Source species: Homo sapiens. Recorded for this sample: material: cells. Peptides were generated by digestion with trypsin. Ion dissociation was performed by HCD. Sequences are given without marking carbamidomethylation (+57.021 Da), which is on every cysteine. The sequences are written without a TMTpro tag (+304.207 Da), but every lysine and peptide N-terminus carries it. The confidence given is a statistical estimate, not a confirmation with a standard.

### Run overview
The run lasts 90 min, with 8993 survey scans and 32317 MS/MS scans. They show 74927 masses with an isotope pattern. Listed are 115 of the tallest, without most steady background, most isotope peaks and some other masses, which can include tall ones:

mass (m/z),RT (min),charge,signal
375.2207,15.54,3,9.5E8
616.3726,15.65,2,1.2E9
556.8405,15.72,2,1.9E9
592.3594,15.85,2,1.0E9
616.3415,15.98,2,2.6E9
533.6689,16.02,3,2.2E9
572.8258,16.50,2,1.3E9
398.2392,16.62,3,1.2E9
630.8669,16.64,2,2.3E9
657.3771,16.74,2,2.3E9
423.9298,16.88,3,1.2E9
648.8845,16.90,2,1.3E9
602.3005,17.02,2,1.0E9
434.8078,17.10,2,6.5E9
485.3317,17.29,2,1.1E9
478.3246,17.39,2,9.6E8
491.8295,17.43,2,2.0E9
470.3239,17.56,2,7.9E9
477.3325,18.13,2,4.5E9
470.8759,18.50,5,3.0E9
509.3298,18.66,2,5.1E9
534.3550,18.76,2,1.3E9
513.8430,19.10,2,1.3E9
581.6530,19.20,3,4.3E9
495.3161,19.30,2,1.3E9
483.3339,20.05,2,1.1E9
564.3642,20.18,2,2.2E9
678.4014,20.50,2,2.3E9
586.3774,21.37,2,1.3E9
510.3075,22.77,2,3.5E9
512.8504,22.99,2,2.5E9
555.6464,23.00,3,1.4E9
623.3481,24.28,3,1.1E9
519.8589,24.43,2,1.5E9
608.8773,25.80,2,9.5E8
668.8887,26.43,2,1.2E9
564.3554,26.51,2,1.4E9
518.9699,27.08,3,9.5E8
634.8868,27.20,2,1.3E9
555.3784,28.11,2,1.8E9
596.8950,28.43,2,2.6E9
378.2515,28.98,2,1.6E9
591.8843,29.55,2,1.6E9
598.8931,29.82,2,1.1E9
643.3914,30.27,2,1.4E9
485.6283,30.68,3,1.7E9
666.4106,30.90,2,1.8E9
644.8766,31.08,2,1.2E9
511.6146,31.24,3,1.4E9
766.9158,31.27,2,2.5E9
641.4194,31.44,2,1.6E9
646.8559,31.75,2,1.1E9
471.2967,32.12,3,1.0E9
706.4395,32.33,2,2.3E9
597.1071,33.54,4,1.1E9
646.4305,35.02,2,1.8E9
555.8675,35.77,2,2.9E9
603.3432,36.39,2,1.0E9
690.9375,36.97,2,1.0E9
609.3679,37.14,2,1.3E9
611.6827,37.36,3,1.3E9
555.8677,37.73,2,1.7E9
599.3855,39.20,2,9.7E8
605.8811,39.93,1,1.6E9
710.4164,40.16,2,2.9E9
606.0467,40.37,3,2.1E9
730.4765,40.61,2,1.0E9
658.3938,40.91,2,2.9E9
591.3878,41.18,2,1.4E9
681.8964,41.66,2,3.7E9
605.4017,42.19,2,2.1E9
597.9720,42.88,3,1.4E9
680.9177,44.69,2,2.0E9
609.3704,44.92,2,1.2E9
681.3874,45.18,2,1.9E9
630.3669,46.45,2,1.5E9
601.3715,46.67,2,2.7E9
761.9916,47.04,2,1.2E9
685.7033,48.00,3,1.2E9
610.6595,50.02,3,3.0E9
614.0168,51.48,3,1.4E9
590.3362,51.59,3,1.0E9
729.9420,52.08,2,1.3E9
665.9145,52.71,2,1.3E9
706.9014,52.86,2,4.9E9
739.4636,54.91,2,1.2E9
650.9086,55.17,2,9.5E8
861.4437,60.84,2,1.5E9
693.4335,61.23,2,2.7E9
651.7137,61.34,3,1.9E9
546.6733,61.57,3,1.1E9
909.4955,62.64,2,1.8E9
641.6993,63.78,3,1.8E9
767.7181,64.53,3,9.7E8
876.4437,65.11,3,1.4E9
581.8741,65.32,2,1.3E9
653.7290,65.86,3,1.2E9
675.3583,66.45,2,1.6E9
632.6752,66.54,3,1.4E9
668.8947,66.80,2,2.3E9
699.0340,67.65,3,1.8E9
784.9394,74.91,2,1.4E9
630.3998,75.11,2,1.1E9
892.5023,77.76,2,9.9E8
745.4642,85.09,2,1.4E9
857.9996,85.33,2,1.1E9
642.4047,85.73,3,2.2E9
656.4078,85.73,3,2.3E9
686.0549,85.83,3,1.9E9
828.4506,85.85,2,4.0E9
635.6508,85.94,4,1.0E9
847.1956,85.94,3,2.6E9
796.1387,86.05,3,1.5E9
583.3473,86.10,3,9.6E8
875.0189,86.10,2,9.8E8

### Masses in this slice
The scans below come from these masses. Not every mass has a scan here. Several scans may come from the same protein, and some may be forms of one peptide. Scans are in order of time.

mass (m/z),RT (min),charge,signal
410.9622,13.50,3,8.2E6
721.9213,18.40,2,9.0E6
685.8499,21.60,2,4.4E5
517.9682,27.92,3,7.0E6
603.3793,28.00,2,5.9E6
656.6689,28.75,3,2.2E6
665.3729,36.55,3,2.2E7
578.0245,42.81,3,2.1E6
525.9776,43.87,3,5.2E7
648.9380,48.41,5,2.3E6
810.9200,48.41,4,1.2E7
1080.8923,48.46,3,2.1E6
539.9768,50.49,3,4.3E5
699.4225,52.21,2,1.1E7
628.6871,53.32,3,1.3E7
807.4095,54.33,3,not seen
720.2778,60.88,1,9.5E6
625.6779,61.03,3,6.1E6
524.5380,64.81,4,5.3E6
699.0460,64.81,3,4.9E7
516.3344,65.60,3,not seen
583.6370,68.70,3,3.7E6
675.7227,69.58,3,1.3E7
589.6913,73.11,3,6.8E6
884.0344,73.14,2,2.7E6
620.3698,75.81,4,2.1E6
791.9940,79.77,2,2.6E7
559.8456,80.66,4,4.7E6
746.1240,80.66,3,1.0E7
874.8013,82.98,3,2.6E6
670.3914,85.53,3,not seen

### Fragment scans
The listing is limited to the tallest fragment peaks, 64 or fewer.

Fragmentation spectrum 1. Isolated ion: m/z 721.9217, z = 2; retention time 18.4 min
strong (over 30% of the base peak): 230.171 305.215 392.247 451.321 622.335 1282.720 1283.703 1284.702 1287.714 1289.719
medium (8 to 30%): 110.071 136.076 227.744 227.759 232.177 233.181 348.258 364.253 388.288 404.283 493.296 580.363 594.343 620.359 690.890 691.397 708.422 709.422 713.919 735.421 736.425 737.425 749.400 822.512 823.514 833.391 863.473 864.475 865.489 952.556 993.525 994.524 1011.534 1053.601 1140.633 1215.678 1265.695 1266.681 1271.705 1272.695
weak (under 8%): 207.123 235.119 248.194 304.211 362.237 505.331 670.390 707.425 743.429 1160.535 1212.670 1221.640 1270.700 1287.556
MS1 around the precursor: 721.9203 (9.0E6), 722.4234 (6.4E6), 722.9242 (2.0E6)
Matched peaks:
451.321,y1 +K
580.363,y2 +E
708.422,y3 +Q
392.247,b1 +S
493.296,b2 +T
622.335,b3 +E
735.421,b4 +L
863.473,b5 +Q
691.397,y3-NH3
364.253,a1
594.343,a3
707.425,a4
305.215,tag ion
Potential peptides:
#1 STELQEK: 99%
Source protein: Centrosomal protein of 85 kDa (CEP85, Q6P2H3)

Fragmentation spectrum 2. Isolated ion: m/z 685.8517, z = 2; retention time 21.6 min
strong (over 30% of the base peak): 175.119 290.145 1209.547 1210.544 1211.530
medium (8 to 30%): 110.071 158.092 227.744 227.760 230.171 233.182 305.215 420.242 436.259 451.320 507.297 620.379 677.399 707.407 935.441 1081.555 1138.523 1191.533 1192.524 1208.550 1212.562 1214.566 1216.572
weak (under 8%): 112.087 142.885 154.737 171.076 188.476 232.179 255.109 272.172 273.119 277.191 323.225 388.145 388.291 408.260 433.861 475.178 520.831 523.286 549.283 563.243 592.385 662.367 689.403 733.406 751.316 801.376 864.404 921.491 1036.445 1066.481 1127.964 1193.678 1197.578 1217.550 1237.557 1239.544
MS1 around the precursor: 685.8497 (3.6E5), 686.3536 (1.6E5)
Matched peaks:
175.119,y1 +R
290.145,y2 +D
563.243,y5 +ASD
751.316,y7 +ST
864.404,y8 +L
935.441,y9 +A
436.259,b1 +M
507.297,b2 +A
620.379,b3 +L
707.407,b4 +S
1081.555,b8
158.092,y1-NH3
273.119,y2-NH3
388.145,y3-NH3
475.178,y4-NH3
689.403,b4-H2O
408.260,a1
592.385,a3
112.087,Imm-R-NH3
305.215,tag ion
Potential peptides:
#1 MALSTASDDR: 99%
Source protein: Glypican-1 (GPC1, P35052)

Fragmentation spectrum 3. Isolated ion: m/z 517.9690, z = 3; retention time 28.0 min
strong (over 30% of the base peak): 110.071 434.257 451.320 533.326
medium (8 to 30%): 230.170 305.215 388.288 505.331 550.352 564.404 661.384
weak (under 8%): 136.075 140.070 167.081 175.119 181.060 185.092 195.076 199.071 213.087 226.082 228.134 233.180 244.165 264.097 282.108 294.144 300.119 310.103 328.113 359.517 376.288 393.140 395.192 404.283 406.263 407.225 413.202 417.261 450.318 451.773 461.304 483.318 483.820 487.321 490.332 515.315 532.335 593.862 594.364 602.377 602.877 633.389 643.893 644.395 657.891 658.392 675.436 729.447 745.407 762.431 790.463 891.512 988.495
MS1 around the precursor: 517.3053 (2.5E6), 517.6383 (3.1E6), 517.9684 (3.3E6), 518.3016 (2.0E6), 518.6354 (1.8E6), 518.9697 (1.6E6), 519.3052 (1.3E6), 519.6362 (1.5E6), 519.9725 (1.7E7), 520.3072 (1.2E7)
Matched peaks:
451.320,y1 +K
564.404,y2 +L
790.463,y4 +N[Ammonia-loss]E
891.512,y5 +T
434.257,b1 +E
533.326,b2 +V
661.384,b3 +Q
762.431,b4 +T
988.495,b6 +N[Ammonia-loss]E
675.436,y3-H2O
515.315,b2-H2O
745.407,b4-NH3
406.263,a1
505.331,a2
633.389,a3
181.060,TN[Ammonia-loss]-H2O internal
199.071,TN[Ammonia-loss] internal
228.134,VQ internal
310.103,TN[Ammonia-loss]E-H2O internal
328.113,TN[Ammonia-loss]E internal
305.215,tag ion
Potential peptides:
#1 EVQTN[Ammonia-loss]ELK: 75%
Source protein: Band 4.1-like protein 2 (EPB41L2, O43491), if the peptide is right

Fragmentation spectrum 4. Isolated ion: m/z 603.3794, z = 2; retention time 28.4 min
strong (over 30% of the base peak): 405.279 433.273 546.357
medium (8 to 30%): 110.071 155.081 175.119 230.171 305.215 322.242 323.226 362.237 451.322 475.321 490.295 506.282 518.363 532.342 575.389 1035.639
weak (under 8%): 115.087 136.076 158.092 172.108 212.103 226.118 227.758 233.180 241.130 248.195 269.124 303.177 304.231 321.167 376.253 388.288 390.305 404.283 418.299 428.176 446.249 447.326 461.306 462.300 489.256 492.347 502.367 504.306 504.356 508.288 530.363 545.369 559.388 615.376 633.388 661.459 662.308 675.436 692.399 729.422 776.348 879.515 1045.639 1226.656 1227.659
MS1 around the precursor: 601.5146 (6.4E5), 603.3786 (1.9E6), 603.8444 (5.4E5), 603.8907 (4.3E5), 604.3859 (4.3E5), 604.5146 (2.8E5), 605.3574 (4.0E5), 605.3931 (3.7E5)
Matched peaks: none
Potential peptides: none found

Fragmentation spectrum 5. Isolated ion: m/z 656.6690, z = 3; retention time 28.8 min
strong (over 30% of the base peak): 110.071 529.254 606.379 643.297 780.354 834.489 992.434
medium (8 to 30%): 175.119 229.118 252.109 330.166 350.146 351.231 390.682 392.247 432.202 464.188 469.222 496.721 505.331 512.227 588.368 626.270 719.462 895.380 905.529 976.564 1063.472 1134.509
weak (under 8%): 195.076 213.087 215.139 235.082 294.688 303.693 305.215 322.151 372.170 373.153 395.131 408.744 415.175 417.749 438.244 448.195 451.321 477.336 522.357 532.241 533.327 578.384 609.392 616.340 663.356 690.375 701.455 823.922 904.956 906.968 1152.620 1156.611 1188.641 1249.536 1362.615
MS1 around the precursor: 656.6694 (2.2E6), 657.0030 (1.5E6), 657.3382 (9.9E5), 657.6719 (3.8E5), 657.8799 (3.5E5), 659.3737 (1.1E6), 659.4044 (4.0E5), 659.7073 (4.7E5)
Matched peaks:
175.119,y1 +R
432.202,y3 +PC
529.254,y4 +P
643.297,y5 +N
322.151,y5²⁺
780.354,y6 +H
390.682,y6²⁺
895.380,y7 +D
448.195,y7²⁺
992.434,y8 +P
496.721,y8²⁺
1063.472,y9 +A
532.241,y9²⁺
1134.509,y10 +A
1249.536,y11 +D
1362.615,y12 +L
392.247,b1 +S
505.331,b2 +L
606.379,b3 +T
719.462,b4 +L
834.489,b5 +D
905.529,b6 +A
976.564,b7 +A
1188.641,b9 +PD
663.356,b10²⁺ +H
415.175,y3-NH3
512.227,y4-NH3
626.270,y5-NH3
588.368,b3-H2O
701.455,b4-H2O
477.336,a2
578.384,a3
213.087,PD internal
215.139,LT internal
229.118,LD internal
252.109,HN internal
330.166,TLD internal
350.146,PDH internal
464.188,PDHN internal
110.071,Imm-H
305.215,tag ion
Potential peptides:
#1 SLTLDAAPDHNPPCR: 99%
Source protein: Next to BRCA1 gene 1 protein (NBR1, Q14596)

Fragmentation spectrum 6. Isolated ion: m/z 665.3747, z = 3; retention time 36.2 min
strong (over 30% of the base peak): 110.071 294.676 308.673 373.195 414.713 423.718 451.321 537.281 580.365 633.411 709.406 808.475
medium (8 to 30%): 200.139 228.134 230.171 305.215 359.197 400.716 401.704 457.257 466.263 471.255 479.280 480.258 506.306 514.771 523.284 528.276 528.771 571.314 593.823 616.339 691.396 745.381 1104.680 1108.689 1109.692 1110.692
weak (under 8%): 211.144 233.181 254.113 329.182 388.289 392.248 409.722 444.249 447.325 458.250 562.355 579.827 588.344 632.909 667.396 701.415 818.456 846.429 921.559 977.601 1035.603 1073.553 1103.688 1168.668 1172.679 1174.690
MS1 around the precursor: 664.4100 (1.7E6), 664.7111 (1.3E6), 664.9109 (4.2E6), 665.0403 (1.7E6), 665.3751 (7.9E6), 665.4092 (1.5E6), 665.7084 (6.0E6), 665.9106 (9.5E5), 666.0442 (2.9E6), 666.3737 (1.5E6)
Matched peaks:
451.321,y1 +K
580.365,y2 +E
709.406,y3 +E
808.475,y4 +V
921.559,y5 +I
1035.603,y6 +N
392.248,b1 +S
479.280,b2 +S
616.339,b3 +H
308.673,b3²⁺
745.381,b4 +E
373.195,b4²⁺
846.429,b5 +T
423.718,b5²⁺
480.258,b6²⁺ +L
1073.553,b7 +N
537.281,b7²⁺
593.823,b8²⁺ +I
562.355,y2-H2O
691.396,y3-H2O
414.713,b5-H2O²⁺
471.255,b6-H2O²⁺
528.276,b7-H2O²⁺
528.771,b7-NH3²⁺
588.344,a3
200.139,LN-CO internal
228.134,LN internal
329.182,TLN internal
110.071,Imm-H
305.215,tag ion
Potential peptides:
#1 SSHETLNIVEEK: 99%
Source protein: Band 4.1-like protein 2 (EPB41L2, O43491)

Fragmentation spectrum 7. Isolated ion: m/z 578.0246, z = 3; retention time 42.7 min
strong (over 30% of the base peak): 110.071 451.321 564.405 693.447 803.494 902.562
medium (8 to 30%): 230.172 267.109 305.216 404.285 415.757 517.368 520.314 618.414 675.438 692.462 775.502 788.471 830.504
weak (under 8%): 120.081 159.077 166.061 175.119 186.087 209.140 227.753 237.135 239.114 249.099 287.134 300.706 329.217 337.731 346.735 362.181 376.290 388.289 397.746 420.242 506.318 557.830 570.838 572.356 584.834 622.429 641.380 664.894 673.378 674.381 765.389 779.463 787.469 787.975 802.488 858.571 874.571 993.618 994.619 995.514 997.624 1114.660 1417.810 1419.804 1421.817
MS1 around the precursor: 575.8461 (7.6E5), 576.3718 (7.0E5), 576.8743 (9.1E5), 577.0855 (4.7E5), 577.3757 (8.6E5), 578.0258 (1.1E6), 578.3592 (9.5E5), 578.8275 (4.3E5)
Matched peaks:
451.321,y1 +K
564.405,y2 +L
693.447,y3 +E
830.504,y4 +H
415.757,y4²⁺
1114.660,y7 +GQV
557.830,y7²⁺
664.894,y9²⁺ +LT
404.285,b1 +V
517.368,b2 +L
618.414,b3 +T
675.438,b4 +G
803.494,b5 +Q
902.562,b6 +V
520.314,b7²⁺ +H
584.834,b8²⁺ +E
641.380,b9²⁺ +L
376.290,a1
775.502,a5
874.571,a6
572.356,precursor-NH3³⁺
159.077,TG internal
186.087,GQ internal
209.140,VH-CO internal
237.135,VH internal
239.114,HE-CO internal
249.099,HE-H2O internal
267.109,HE internal
287.134,TGQ internal
110.071,Imm-H
305.216,tag ion
Potential peptides:
#1 VLTGQVHELK: 99%
Source protein: Ceramide synthase 1 (CERS1, P27544)

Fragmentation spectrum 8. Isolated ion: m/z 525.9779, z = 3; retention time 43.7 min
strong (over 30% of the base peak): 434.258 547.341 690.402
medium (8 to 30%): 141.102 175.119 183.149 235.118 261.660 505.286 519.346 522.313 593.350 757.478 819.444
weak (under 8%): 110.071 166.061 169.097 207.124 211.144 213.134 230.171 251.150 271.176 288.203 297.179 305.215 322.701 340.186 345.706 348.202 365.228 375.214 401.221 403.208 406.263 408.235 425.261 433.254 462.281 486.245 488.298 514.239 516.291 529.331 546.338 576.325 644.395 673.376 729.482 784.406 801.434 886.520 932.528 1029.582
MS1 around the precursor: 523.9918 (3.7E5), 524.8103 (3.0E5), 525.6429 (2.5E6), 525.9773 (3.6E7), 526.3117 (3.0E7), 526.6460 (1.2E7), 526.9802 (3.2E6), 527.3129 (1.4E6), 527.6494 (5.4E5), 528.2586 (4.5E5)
Matched peaks:
175.119,y1 +R
288.203,y2 +L
425.261,y3 +H
213.134,y3²⁺
522.313,y4 +P
261.660,y4²⁺
593.350,y5 +A
297.179,y5²⁺
690.402,y6 +P
345.706,y6²⁺
819.444,y7 +E
932.528,y8 +I
1029.582,y9 +P
434.258,b1 +E
547.341,b2 +I
644.395,b3 +P
757.478,b4 +I
886.520,b5 +E
271.176,y2-NH3
408.235,y3-NH3
505.286,y4-NH3
576.325,y5-NH3
673.376,y6-NH3
801.434,y7-H2O
401.221,y7-H2O²⁺
529.331,b2-H2O
406.263,a1
519.346,a2
729.482,a4
141.102,PA-CO internal
169.097,PA internal
183.149,IP-CO internal
207.124,PH-CO internal
211.144,IP internal
235.118,PH internal
251.150,HL internal
340.186,PIE internal
348.202,PHL internal
403.208,PAPH internal
516.291,PAPHL internal
110.071,Imm-H
305.215,tag ion
Potential peptides:
#1 EIPIEPAPHLR: 99%
Source protein: E3 ubiquitin-protein ligase Midline-1 (MID1, O15344)

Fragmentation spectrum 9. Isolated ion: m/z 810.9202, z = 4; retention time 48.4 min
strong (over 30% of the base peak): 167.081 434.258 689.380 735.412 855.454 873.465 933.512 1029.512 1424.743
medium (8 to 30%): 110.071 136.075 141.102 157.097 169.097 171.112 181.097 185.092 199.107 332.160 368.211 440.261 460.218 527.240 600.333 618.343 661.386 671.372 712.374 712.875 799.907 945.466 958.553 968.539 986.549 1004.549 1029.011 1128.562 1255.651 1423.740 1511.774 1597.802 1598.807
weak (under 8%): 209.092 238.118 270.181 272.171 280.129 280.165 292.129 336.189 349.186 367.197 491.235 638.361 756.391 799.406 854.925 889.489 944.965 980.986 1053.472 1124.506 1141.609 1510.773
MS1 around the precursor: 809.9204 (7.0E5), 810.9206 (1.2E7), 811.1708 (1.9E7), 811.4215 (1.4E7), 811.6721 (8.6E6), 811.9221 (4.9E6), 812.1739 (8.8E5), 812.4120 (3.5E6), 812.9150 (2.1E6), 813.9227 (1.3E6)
Matched peaks:
272.171,y2 +PR
440.261,y4 +PA
638.361,y6 +PT
735.412,y7 +P
368.211,y7²⁺
933.512,y9 +PT
1004.549,y10 +A
1141.609,y11 +H
1255.651,y13 +GG
1423.740,y15 +PA
712.374,y15²⁺
1510.773,y16 +S
1597.802,y17 +S
799.406,y17²⁺
944.965,y19²⁺ +YQ
1029.011,y21²⁺ +PA
434.258,b1 +E
618.343,b3 +PS
689.380,b4 +A
873.465,b6 +PS
986.549,b7 +I
854.925,y18-NH3²⁺
600.333,b3-H2O
671.372,b4-H2O
855.454,b6-H2O
968.539,b7-H2O
661.386,a4
958.553,a7
141.102,AP-CO internal
157.097,PS-CO internal
167.081,PS-H2O internal
169.097,AP internal
171.112,PT-CO internal
181.097,PT-H2O internal
185.092,PS internal
199.107,PT internal
292.129,YQ internal
332.160,PAY internal
367.197,PTPA internal
460.218,PAYQ internal
491.235,PAGGHA internal
110.071,Imm-H
136.075,Imm-Y
712.875,y15²⁺ 13C
799.907,y17²⁺ 13C
945.466,y19²⁺ 13C
1029.512,y21²⁺ 13C
1424.743,y15 13C
1511.774,y16 13C
1598.807,y17 13C
Potential peptides:
#1 EPSAPSIPTPAYQSSPAGGHAPTPPTPAPR: 99%
Source protein: Programmed cell death 6-interacting protein (PDCD6IP, Q8WUM4)

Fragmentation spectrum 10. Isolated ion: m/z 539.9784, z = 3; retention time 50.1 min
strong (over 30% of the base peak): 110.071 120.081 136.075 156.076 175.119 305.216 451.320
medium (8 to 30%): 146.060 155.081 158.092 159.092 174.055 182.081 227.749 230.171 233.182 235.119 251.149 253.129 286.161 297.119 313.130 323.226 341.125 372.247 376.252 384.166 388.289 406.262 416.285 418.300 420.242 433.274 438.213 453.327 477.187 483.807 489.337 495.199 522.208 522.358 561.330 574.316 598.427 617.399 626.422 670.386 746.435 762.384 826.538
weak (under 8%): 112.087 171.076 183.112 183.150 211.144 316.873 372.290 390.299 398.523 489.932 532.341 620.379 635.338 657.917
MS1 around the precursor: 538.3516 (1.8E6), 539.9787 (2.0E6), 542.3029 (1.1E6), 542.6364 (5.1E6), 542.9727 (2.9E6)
Matched peaks: none
Potential peptides: unassigned

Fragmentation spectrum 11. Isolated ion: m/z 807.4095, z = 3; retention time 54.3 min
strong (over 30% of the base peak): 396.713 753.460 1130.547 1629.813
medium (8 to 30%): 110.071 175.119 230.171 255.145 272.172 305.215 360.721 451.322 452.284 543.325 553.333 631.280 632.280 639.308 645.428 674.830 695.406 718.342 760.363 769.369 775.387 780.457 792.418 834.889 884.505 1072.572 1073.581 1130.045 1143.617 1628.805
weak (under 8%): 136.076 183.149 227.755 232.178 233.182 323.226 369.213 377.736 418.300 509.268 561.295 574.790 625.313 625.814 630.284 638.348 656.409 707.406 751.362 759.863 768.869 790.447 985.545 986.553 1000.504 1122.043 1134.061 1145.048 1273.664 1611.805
Matched peaks:
175.119,y1 +R
272.172,y2 +P
543.325,y5 +SAL
656.409,y6 +I
753.460,y7 +P
884.505,y8 +M
985.545,y9 +T
1072.572,y10 +S
1143.617,y11 +A
1628.805,y16
792.418,b4
396.713,b4²⁺
509.268,b7²⁺ +PAG
574.790,b8²⁺ +M
639.308,b9²⁺ +E
674.830,b10²⁺ +A
718.342,b11²⁺ +S
768.869,b12²⁺ +T
255.145,y2-NH3
1611.805,y16-NH3
775.387,b4-NH3
1000.504,b7-NH3
1130.547,b8-H2O
759.863,b12-H2O²⁺
760.363,b12-NH3²⁺
369.213,PISA internal
305.215,tag ion
986.553,y9 13C
Potential peptides:
#1 SREDPAGMEASTMPISALPR: 99%
Source protein: SH2 domain-containing protein 3A (SH2D3A, Q9BRG2)

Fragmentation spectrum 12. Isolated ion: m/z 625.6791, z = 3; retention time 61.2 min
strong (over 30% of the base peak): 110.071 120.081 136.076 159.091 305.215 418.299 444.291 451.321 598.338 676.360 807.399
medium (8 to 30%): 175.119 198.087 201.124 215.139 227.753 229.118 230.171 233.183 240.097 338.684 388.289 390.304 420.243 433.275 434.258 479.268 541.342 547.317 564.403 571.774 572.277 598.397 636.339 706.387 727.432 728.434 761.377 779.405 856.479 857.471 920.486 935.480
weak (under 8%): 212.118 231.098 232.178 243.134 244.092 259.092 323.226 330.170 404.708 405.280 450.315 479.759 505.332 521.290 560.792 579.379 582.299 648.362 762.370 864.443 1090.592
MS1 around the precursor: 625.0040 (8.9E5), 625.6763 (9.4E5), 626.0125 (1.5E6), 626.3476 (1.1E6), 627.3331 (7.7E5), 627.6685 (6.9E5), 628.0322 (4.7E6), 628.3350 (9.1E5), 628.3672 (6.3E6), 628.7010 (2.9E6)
Matched peaks:
451.321,y1 +K
727.432,y3 +EF
856.479,y4 +E
433.275,b1 +Q
547.317,b2 +N
676.360,b3 +E
807.399,b4 +M
920.486,b5 +I
405.280,a1
648.362,a3
779.405,a4
120.081,Imm-F
305.215,tag ion
Potential peptides:
#1 QNEMIVEEFK: 99%
Source protein: Uveal autoantigen with coiled-coil domains and ankyrin repeats (UACA, Q9BZF9)

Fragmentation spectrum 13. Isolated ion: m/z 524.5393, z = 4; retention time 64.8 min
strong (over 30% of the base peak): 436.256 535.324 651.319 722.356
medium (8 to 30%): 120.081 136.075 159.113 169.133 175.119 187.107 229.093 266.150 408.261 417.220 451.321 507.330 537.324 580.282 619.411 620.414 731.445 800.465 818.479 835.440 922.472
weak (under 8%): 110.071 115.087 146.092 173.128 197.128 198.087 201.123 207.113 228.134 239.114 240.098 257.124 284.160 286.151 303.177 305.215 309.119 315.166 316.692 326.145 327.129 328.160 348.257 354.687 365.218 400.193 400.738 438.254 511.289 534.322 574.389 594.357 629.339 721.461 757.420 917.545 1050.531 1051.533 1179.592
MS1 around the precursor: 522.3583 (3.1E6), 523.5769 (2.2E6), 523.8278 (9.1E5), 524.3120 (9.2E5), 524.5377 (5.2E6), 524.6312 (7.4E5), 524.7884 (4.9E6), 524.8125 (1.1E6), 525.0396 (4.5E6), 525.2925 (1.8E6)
Matched peaks:
175.119,y1 +R
303.177,y2 +Q
417.220,y3 +N
580.282,y4 +Y
651.319,y5 +A
722.356,y6 +A
835.440,y7 +L
922.472,y8 +S
1050.531,y9 +Q
436.256,b1 +M
535.324,b2 +V
731.445,b4 +PV
818.479,b5 +S
917.545,b6 +V
286.151,y2-NH3
400.193,y3-NH3
800.465,b5-H2O
408.261,a1
507.330,a2
159.113,VS-CO internal
169.133,VP-CO internal
173.128,SL-CO internal
187.107,VS internal
197.128,VP internal
201.123,SL internal
228.134,VQ internal
257.124,QQ internal
266.150,PVS-H2O internal
284.160,PVS internal
315.166,SVQ internal
511.289,PVSVQ internal
136.075,Imm-Y
305.215,tag ion
1051.533,y9 13C
Potential peptides:
#1 MVPVSVQQSLAAYNQR: 99%
Source protein: Programmed cell death 6-interacting protein (PDCD6IP, Q8WUM4)

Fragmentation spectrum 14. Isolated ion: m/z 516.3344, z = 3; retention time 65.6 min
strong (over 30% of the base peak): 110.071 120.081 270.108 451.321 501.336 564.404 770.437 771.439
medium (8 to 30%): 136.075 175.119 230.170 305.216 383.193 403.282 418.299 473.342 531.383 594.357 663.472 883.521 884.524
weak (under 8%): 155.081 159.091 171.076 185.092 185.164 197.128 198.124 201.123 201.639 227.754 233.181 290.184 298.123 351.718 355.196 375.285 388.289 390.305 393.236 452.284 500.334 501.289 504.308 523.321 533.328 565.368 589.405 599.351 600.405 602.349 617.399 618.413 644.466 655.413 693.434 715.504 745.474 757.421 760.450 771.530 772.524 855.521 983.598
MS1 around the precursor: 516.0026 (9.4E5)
Matched peaks: none
Potential peptides: none found

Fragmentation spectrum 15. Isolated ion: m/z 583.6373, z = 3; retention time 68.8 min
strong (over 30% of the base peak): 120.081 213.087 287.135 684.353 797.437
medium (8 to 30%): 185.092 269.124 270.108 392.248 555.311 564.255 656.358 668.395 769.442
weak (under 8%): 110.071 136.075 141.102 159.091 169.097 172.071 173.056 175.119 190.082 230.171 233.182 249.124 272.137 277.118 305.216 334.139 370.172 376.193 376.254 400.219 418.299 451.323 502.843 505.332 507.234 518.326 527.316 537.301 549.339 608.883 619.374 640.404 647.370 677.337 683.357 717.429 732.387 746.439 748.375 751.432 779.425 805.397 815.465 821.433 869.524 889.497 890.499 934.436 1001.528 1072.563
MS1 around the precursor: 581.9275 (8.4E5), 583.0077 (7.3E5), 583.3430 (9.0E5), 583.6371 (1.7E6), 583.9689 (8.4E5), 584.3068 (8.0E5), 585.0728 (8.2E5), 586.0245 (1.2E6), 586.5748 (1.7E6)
Matched peaks:
175.119,y1 +R
376.193,y3 +SN
507.234,y4 +M
564.255,y5 +G
677.337,y6 +L
748.375,y7 +A
805.397,y8 +G
934.436,y9 +E
392.248,b1 +S
555.311,b2 +Y
668.395,b3 +I
815.465,b4 +F
1001.528,b6 +EG
1072.563,b7 +A
272.137,y2-NH3
537.301,b2-H2O
527.316,a2
640.404,a3
334.139,FEG internal
120.081,Imm-F
136.075,Imm-Y
305.216,tag ion
Potential peptides:
#1 SYIFEGALGMSNR: 99%
Source protein: Vacuolar ATPase assembly integral membrane protein VMA21 (VMA21, Q3ZAQ7)

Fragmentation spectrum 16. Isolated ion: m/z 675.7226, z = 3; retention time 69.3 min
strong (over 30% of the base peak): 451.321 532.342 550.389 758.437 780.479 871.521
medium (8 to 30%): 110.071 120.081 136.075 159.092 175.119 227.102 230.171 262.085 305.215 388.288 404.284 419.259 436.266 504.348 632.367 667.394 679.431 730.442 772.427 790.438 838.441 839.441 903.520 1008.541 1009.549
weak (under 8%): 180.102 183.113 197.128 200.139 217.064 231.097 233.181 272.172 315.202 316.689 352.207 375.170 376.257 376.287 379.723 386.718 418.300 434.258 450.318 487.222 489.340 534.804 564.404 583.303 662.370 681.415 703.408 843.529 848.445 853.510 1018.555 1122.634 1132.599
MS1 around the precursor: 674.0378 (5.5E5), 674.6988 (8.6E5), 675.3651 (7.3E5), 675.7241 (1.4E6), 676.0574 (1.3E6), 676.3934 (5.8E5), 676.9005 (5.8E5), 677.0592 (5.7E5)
Matched peaks:
451.321,y1 +K
550.389,y2 +V
679.431,y3 +E
780.479,y4 +T
419.259,b1 +N
532.342,b2 +L
758.437,b4 +PE
871.521,b5 +I
1018.555,b6 +M[Oxidation]
1132.599,b7 +N
853.510,b5-H2O
504.348,a2
730.442,a4
843.529,a5
227.102,PE internal
231.097,TE internal
262.085,M[Oxidation]N internal
375.170,IM[Oxidation]N internal
487.222,PEIM[Oxidation] internal
305.215,tag ion
Potential peptides:
#1 NLPEIM[Oxidation]NITEVK: 99%
Source protein: EKC/KEOPS complex subunit TPRKB (TPRKB, Q9Y3C4)

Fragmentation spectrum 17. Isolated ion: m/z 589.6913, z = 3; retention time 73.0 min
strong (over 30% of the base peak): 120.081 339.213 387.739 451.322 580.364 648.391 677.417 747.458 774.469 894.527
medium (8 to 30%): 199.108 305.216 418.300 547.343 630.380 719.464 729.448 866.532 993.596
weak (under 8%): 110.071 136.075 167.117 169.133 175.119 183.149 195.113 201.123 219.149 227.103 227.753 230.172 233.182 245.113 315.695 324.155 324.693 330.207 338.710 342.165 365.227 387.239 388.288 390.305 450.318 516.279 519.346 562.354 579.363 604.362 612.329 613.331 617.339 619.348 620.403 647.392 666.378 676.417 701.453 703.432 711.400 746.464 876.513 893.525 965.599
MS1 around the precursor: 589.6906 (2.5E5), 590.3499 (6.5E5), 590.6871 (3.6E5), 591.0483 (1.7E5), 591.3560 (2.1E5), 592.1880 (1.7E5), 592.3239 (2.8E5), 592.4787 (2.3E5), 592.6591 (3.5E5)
Matched peaks:
451.322,y1 +K
580.364,y2 +E
677.417,y3 +P
339.213,y3²⁺
774.469,y4 +P
387.739,y4²⁺
418.300,b1 +L
547.343,b2 +E
648.391,b3 +T
747.458,b4 +V
894.527,b5 +F
993.596,b6 +V
562.354,y2-H2O
330.207,y3-H2O²⁺
666.378,y9-H2O²⁺
630.380,b3-H2O
729.448,b4-H2O
876.513,b5-H2O
390.305,a1
519.346,a2
719.464,a4
866.532,a5
965.599,a6
167.117,PP-CO internal
195.113,PP internal
199.108,PE-CO internal
201.123,TV internal
227.103,PE internal
324.155,PPE internal
120.081,Imm-F
305.216,tag ion
Potential peptides:
#1 LETVFVPPEK: 99%
Source protein: Uveal autoantigen with coiled-coil domains and ankyrin repeats (UACA, Q9BZF9)

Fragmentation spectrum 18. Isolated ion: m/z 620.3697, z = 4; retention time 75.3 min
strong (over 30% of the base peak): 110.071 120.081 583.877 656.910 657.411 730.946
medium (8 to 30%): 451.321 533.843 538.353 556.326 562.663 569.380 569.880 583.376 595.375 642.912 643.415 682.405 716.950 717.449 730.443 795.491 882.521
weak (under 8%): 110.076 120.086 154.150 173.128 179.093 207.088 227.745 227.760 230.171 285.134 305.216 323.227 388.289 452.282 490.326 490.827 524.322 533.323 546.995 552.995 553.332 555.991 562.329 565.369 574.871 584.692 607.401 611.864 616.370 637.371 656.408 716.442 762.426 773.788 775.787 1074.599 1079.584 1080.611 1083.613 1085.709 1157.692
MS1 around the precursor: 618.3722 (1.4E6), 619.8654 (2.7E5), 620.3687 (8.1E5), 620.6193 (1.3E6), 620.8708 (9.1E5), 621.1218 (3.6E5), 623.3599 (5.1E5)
Matched peaks:
451.321,y1 +K
538.353,y2 +S
595.375,y3 +G
682.405,y4 +S
795.491,y5 +L
882.521,y6 +S
490.326,b3²⁺ +KLE
533.843,b4²⁺ +S
583.376,b5²⁺ +V
656.910,b6²⁺ +F
730.443,b7²⁺ +F
285.134,FH internal
110.071,Imm-H
120.081,Imm-F
305.216,tag ion
583.877,b5²⁺ 13C
657.411,b6²⁺ 13C
Potential peptides:
#1 KLESVFFHSLSGSK: 99%
Source protein: Serum response factor-binding protein 1 (SRFBP1, Q8NEF9)

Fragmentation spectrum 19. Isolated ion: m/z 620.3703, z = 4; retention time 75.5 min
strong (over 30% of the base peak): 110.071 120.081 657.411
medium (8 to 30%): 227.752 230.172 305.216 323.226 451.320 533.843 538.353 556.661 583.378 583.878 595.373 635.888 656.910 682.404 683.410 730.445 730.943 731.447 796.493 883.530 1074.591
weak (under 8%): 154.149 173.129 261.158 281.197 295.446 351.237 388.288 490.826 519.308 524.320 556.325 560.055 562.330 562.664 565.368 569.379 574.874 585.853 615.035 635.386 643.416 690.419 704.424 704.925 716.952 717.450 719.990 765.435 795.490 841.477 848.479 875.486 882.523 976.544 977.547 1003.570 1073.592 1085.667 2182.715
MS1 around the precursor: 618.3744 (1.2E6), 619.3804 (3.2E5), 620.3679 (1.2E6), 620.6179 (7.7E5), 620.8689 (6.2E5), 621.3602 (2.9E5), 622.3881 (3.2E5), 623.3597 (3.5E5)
Same precursor as scan 18 and at about the same time. Recurring here: scan 18's b6²⁺, b7²⁺, y1, y2, y3, y4, y5 and y6.
Matched peaks:
451.320,y1 +K
538.353,y2 +S
595.373,y3 +G
682.404,y4 +S
795.490,y5 +L
882.523,y6 +S
533.843,b4²⁺
583.378,b5²⁺ +V
656.910,b6²⁺ +F
730.445,b7²⁺ +F
110.071,Imm-H
120.081,Imm-F
305.216,tag ion
Potential peptides:
#1 KLESVFFHSLSGSK: 99%
Source protein: Serum response factor-binding protein 1 (SRFBP1, Q8NEF9)

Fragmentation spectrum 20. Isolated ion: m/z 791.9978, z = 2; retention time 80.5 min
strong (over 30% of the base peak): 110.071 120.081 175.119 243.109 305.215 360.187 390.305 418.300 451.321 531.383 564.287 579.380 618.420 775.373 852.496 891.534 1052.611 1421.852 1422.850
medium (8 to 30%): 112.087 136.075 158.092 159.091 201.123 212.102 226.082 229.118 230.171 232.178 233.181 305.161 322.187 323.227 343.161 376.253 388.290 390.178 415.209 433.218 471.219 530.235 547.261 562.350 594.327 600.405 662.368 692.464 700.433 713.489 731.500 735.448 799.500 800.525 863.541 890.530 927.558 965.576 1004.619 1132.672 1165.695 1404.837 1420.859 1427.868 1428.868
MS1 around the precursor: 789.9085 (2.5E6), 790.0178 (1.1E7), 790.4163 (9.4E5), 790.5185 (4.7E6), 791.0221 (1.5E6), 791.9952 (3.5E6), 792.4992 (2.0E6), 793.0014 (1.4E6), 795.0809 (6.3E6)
Matched peaks:
451.321,y1 +K
579.380,y2 +Q
692.464,y3 +L
852.496,y4 +C
965.576,y5 +L
1052.611,y6 +S
1165.695,y7 +L
418.300,b1 +L
531.383,b2 +L
618.420,b3 +S
731.500,b4 +L
891.534,b5 +C
1004.619,b6 +L
1132.672,b7 +Q
562.350,y2-NH3
600.405,b3-H2O
713.489,b4-H2O
390.305,a1
863.541,a5
305.215,tag ion
Potential peptides:
#1 LLSLCLQK: 99%
Source protein: STE20/SPS1-related proline-alanine-rich protein kinase (STK39, Q9UEW8)

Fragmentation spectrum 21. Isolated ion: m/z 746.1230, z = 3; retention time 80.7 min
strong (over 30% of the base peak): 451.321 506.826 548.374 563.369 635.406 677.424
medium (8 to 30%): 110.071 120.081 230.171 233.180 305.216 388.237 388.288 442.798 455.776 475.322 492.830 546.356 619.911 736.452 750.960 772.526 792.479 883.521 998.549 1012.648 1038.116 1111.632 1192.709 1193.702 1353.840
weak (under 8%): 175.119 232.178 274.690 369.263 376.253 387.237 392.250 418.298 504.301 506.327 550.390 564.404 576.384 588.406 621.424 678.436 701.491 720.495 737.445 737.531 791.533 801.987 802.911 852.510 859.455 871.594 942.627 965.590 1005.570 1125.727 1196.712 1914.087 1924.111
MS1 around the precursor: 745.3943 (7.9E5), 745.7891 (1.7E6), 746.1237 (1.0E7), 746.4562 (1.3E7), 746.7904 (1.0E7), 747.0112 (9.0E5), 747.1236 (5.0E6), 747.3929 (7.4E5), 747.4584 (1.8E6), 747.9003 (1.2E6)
Matched peaks:
451.321,y1 +K
548.374,y2 +P
274.690,y2²⁺
635.406,y3 +S
736.452,y4 +T
883.521,y5 +F
998.549,y6 +D
1111.632,y7 +L
369.263,b1²⁺ +K
442.798,b2²⁺ +F
1012.648,b3 +Q
506.826,b3²⁺
1125.727,b4 +I
563.369,b4²⁺
619.911,b5²⁺ +L
1353.840,b6 +D
677.424,b6²⁺
750.960,b7²⁺ +F
792.479,b8-H2O²⁺
120.081,Imm-F
305.216,tag ion
Potential peptides:
#1 KFQILDFTSPK: 99%
Source protein: Large ribosomal subunit protein uL1m (MRPL1, Q9BYD6)

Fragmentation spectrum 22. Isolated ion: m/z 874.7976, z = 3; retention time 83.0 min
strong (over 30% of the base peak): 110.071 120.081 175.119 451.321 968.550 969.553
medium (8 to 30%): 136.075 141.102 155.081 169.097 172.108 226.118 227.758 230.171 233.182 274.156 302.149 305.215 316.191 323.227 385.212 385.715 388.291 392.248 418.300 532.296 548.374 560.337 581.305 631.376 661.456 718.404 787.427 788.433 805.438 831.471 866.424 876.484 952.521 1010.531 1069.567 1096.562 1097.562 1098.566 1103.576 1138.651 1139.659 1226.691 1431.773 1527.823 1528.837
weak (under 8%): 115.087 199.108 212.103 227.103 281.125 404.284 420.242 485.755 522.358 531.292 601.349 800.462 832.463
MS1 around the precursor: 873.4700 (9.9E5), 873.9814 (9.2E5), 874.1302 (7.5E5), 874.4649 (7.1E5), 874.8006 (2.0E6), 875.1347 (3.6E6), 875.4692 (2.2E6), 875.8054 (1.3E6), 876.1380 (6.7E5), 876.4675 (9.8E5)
Matched peaks:
175.119,y1 +R
800.462,y8
968.550,y10 +PA
1138.651,y12 +GL
392.248,b1 +S
560.337,b3 +PA
631.376,b4 +A
718.404,b5 +S
805.438,b6 +S
952.521,b7 +F
1096.562,b9 +GS
787.427,b6-H2O
302.149,PGF internal
120.081,Imm-F
305.215,tag ion
788.433,b6-H2O 13C
1097.562,b9 13C
Potential peptides:
#1 SPAASSFGSPGFSGLPASLATGPVR: 90%
Source protein: Nucleoporin NUP42 (NUP42, O15504)

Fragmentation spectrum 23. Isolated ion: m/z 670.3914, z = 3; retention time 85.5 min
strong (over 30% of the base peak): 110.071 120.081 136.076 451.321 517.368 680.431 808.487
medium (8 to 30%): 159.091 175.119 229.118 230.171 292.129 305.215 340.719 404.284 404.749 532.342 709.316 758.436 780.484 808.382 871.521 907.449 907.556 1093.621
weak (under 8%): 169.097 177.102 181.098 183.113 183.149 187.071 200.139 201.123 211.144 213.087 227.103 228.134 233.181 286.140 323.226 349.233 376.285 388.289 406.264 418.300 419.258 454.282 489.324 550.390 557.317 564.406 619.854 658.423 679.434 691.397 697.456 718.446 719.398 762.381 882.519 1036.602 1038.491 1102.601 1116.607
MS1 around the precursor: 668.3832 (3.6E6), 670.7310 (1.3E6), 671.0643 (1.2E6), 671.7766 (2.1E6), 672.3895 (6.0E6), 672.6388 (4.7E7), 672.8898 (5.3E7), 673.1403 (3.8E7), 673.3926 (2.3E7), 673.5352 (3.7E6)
Against scan 16, this peptide measures about 15.99 Da lighter. The peaks in common include that scan's b1, b2, b4, b5, y1, y2, y3 and y4. Shifted by that mass: scan 16's b7 to 1116.607.
Matched peaks:
451.321,y1 +K
550.390,y2 +V
679.434,y3 +E
780.484,y4 +T
419.258,b1 +N
532.342,b2 +L
758.436,b4 +PE
871.521,b5 +I
1116.607,b7 +MN
305.215,tag ion
Potential peptides:
#1 NLPEIMNITEVK: 90%
Source protein: EKC/KEOPS complex subunit TPRKB (TPRKB, Q9Y3C4)

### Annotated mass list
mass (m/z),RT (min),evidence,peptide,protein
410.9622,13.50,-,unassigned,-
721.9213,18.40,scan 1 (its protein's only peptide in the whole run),STELQEK,CEP85 (rests on one peptide)
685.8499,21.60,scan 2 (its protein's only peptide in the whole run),MALSTASDDR,GPC1 (rests on one peptide)
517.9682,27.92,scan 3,EVQTN[Ammonia-loss]ELK (uncertain),"EPB41L2, if the peptide is right"
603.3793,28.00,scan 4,unassigned,-
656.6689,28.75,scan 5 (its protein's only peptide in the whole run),SLTLDAAPDHNPPCR,NBR1 (rests on one peptide)
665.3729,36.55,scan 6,SSHETLNIVEEK,EPB41L2
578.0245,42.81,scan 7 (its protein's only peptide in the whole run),VLTGQVHELK,CERS1 (rests on one peptide)
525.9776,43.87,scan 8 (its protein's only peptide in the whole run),EIPIEPAPHLR,MID1 (rests on one peptide)
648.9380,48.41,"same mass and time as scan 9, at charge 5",EPSAPSIPTPAYQSSPAGGHAPTPPTPAPR,PDCD6IP
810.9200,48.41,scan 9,EPSAPSIPTPAYQSSPAGGHAPTPPTPAPR,PDCD6IP
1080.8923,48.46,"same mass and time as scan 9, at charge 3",EPSAPSIPTPAYQSSPAGGHAPTPPTPAPR,PDCD6IP
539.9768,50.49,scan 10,unassigned,-
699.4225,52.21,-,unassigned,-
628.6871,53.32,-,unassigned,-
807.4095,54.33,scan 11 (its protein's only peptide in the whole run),SREDPAGMEASTMPISALPR,SH2D3A (rests on one peptide)
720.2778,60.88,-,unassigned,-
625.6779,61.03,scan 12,QNEMIVEEFK,UACA
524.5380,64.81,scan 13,MVPVSVQQSLAAYNQR,PDCD6IP
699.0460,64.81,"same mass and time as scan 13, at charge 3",MVPVSVQQSLAAYNQR,PDCD6IP
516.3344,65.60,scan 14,unassigned,-
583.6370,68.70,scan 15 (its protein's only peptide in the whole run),SYIFEGALGMSNR,VMA21 (rests on one peptide)
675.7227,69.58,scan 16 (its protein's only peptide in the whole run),NLPEIM[Oxidation]NITEVK,TPRKB (rests on one peptide)
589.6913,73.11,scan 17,LETVFVPPEK,UACA
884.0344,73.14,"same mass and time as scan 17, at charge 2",LETVFVPPEK,UACA
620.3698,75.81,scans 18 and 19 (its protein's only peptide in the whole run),KLESVFFHSLSGSK,SRFBP1 (rests on one peptide)
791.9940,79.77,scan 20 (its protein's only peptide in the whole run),LLSLCLQK,STK39 (rests on one peptide)
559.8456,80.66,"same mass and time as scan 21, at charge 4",KFQILDFTSPK,MRPL1
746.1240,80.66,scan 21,KFQILDFTSPK,MRPL1
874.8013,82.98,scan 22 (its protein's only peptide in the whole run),SPAASSFGSPGFSGLPASLATGPVR,NUP42 (rests on one peptide)
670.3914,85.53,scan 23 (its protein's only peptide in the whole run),NLPEIMNITEVK,TPRKB (rests on one peptide)

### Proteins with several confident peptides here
- Scans 9 and 13: 2 peptides of Programmed cell death 6-interacting protein (PDCD6IP, Q8WUM4). These scans cover residues 358-373 and 716-745 of its 868 residues.
- Scans 12 and 17: 2 peptides of Uveal autoantigen with coiled-coil domains and ankyrin repeats (UACA, Q9BZF9). These scans cover residues 569-578 and 799-808 of its 1416 residues.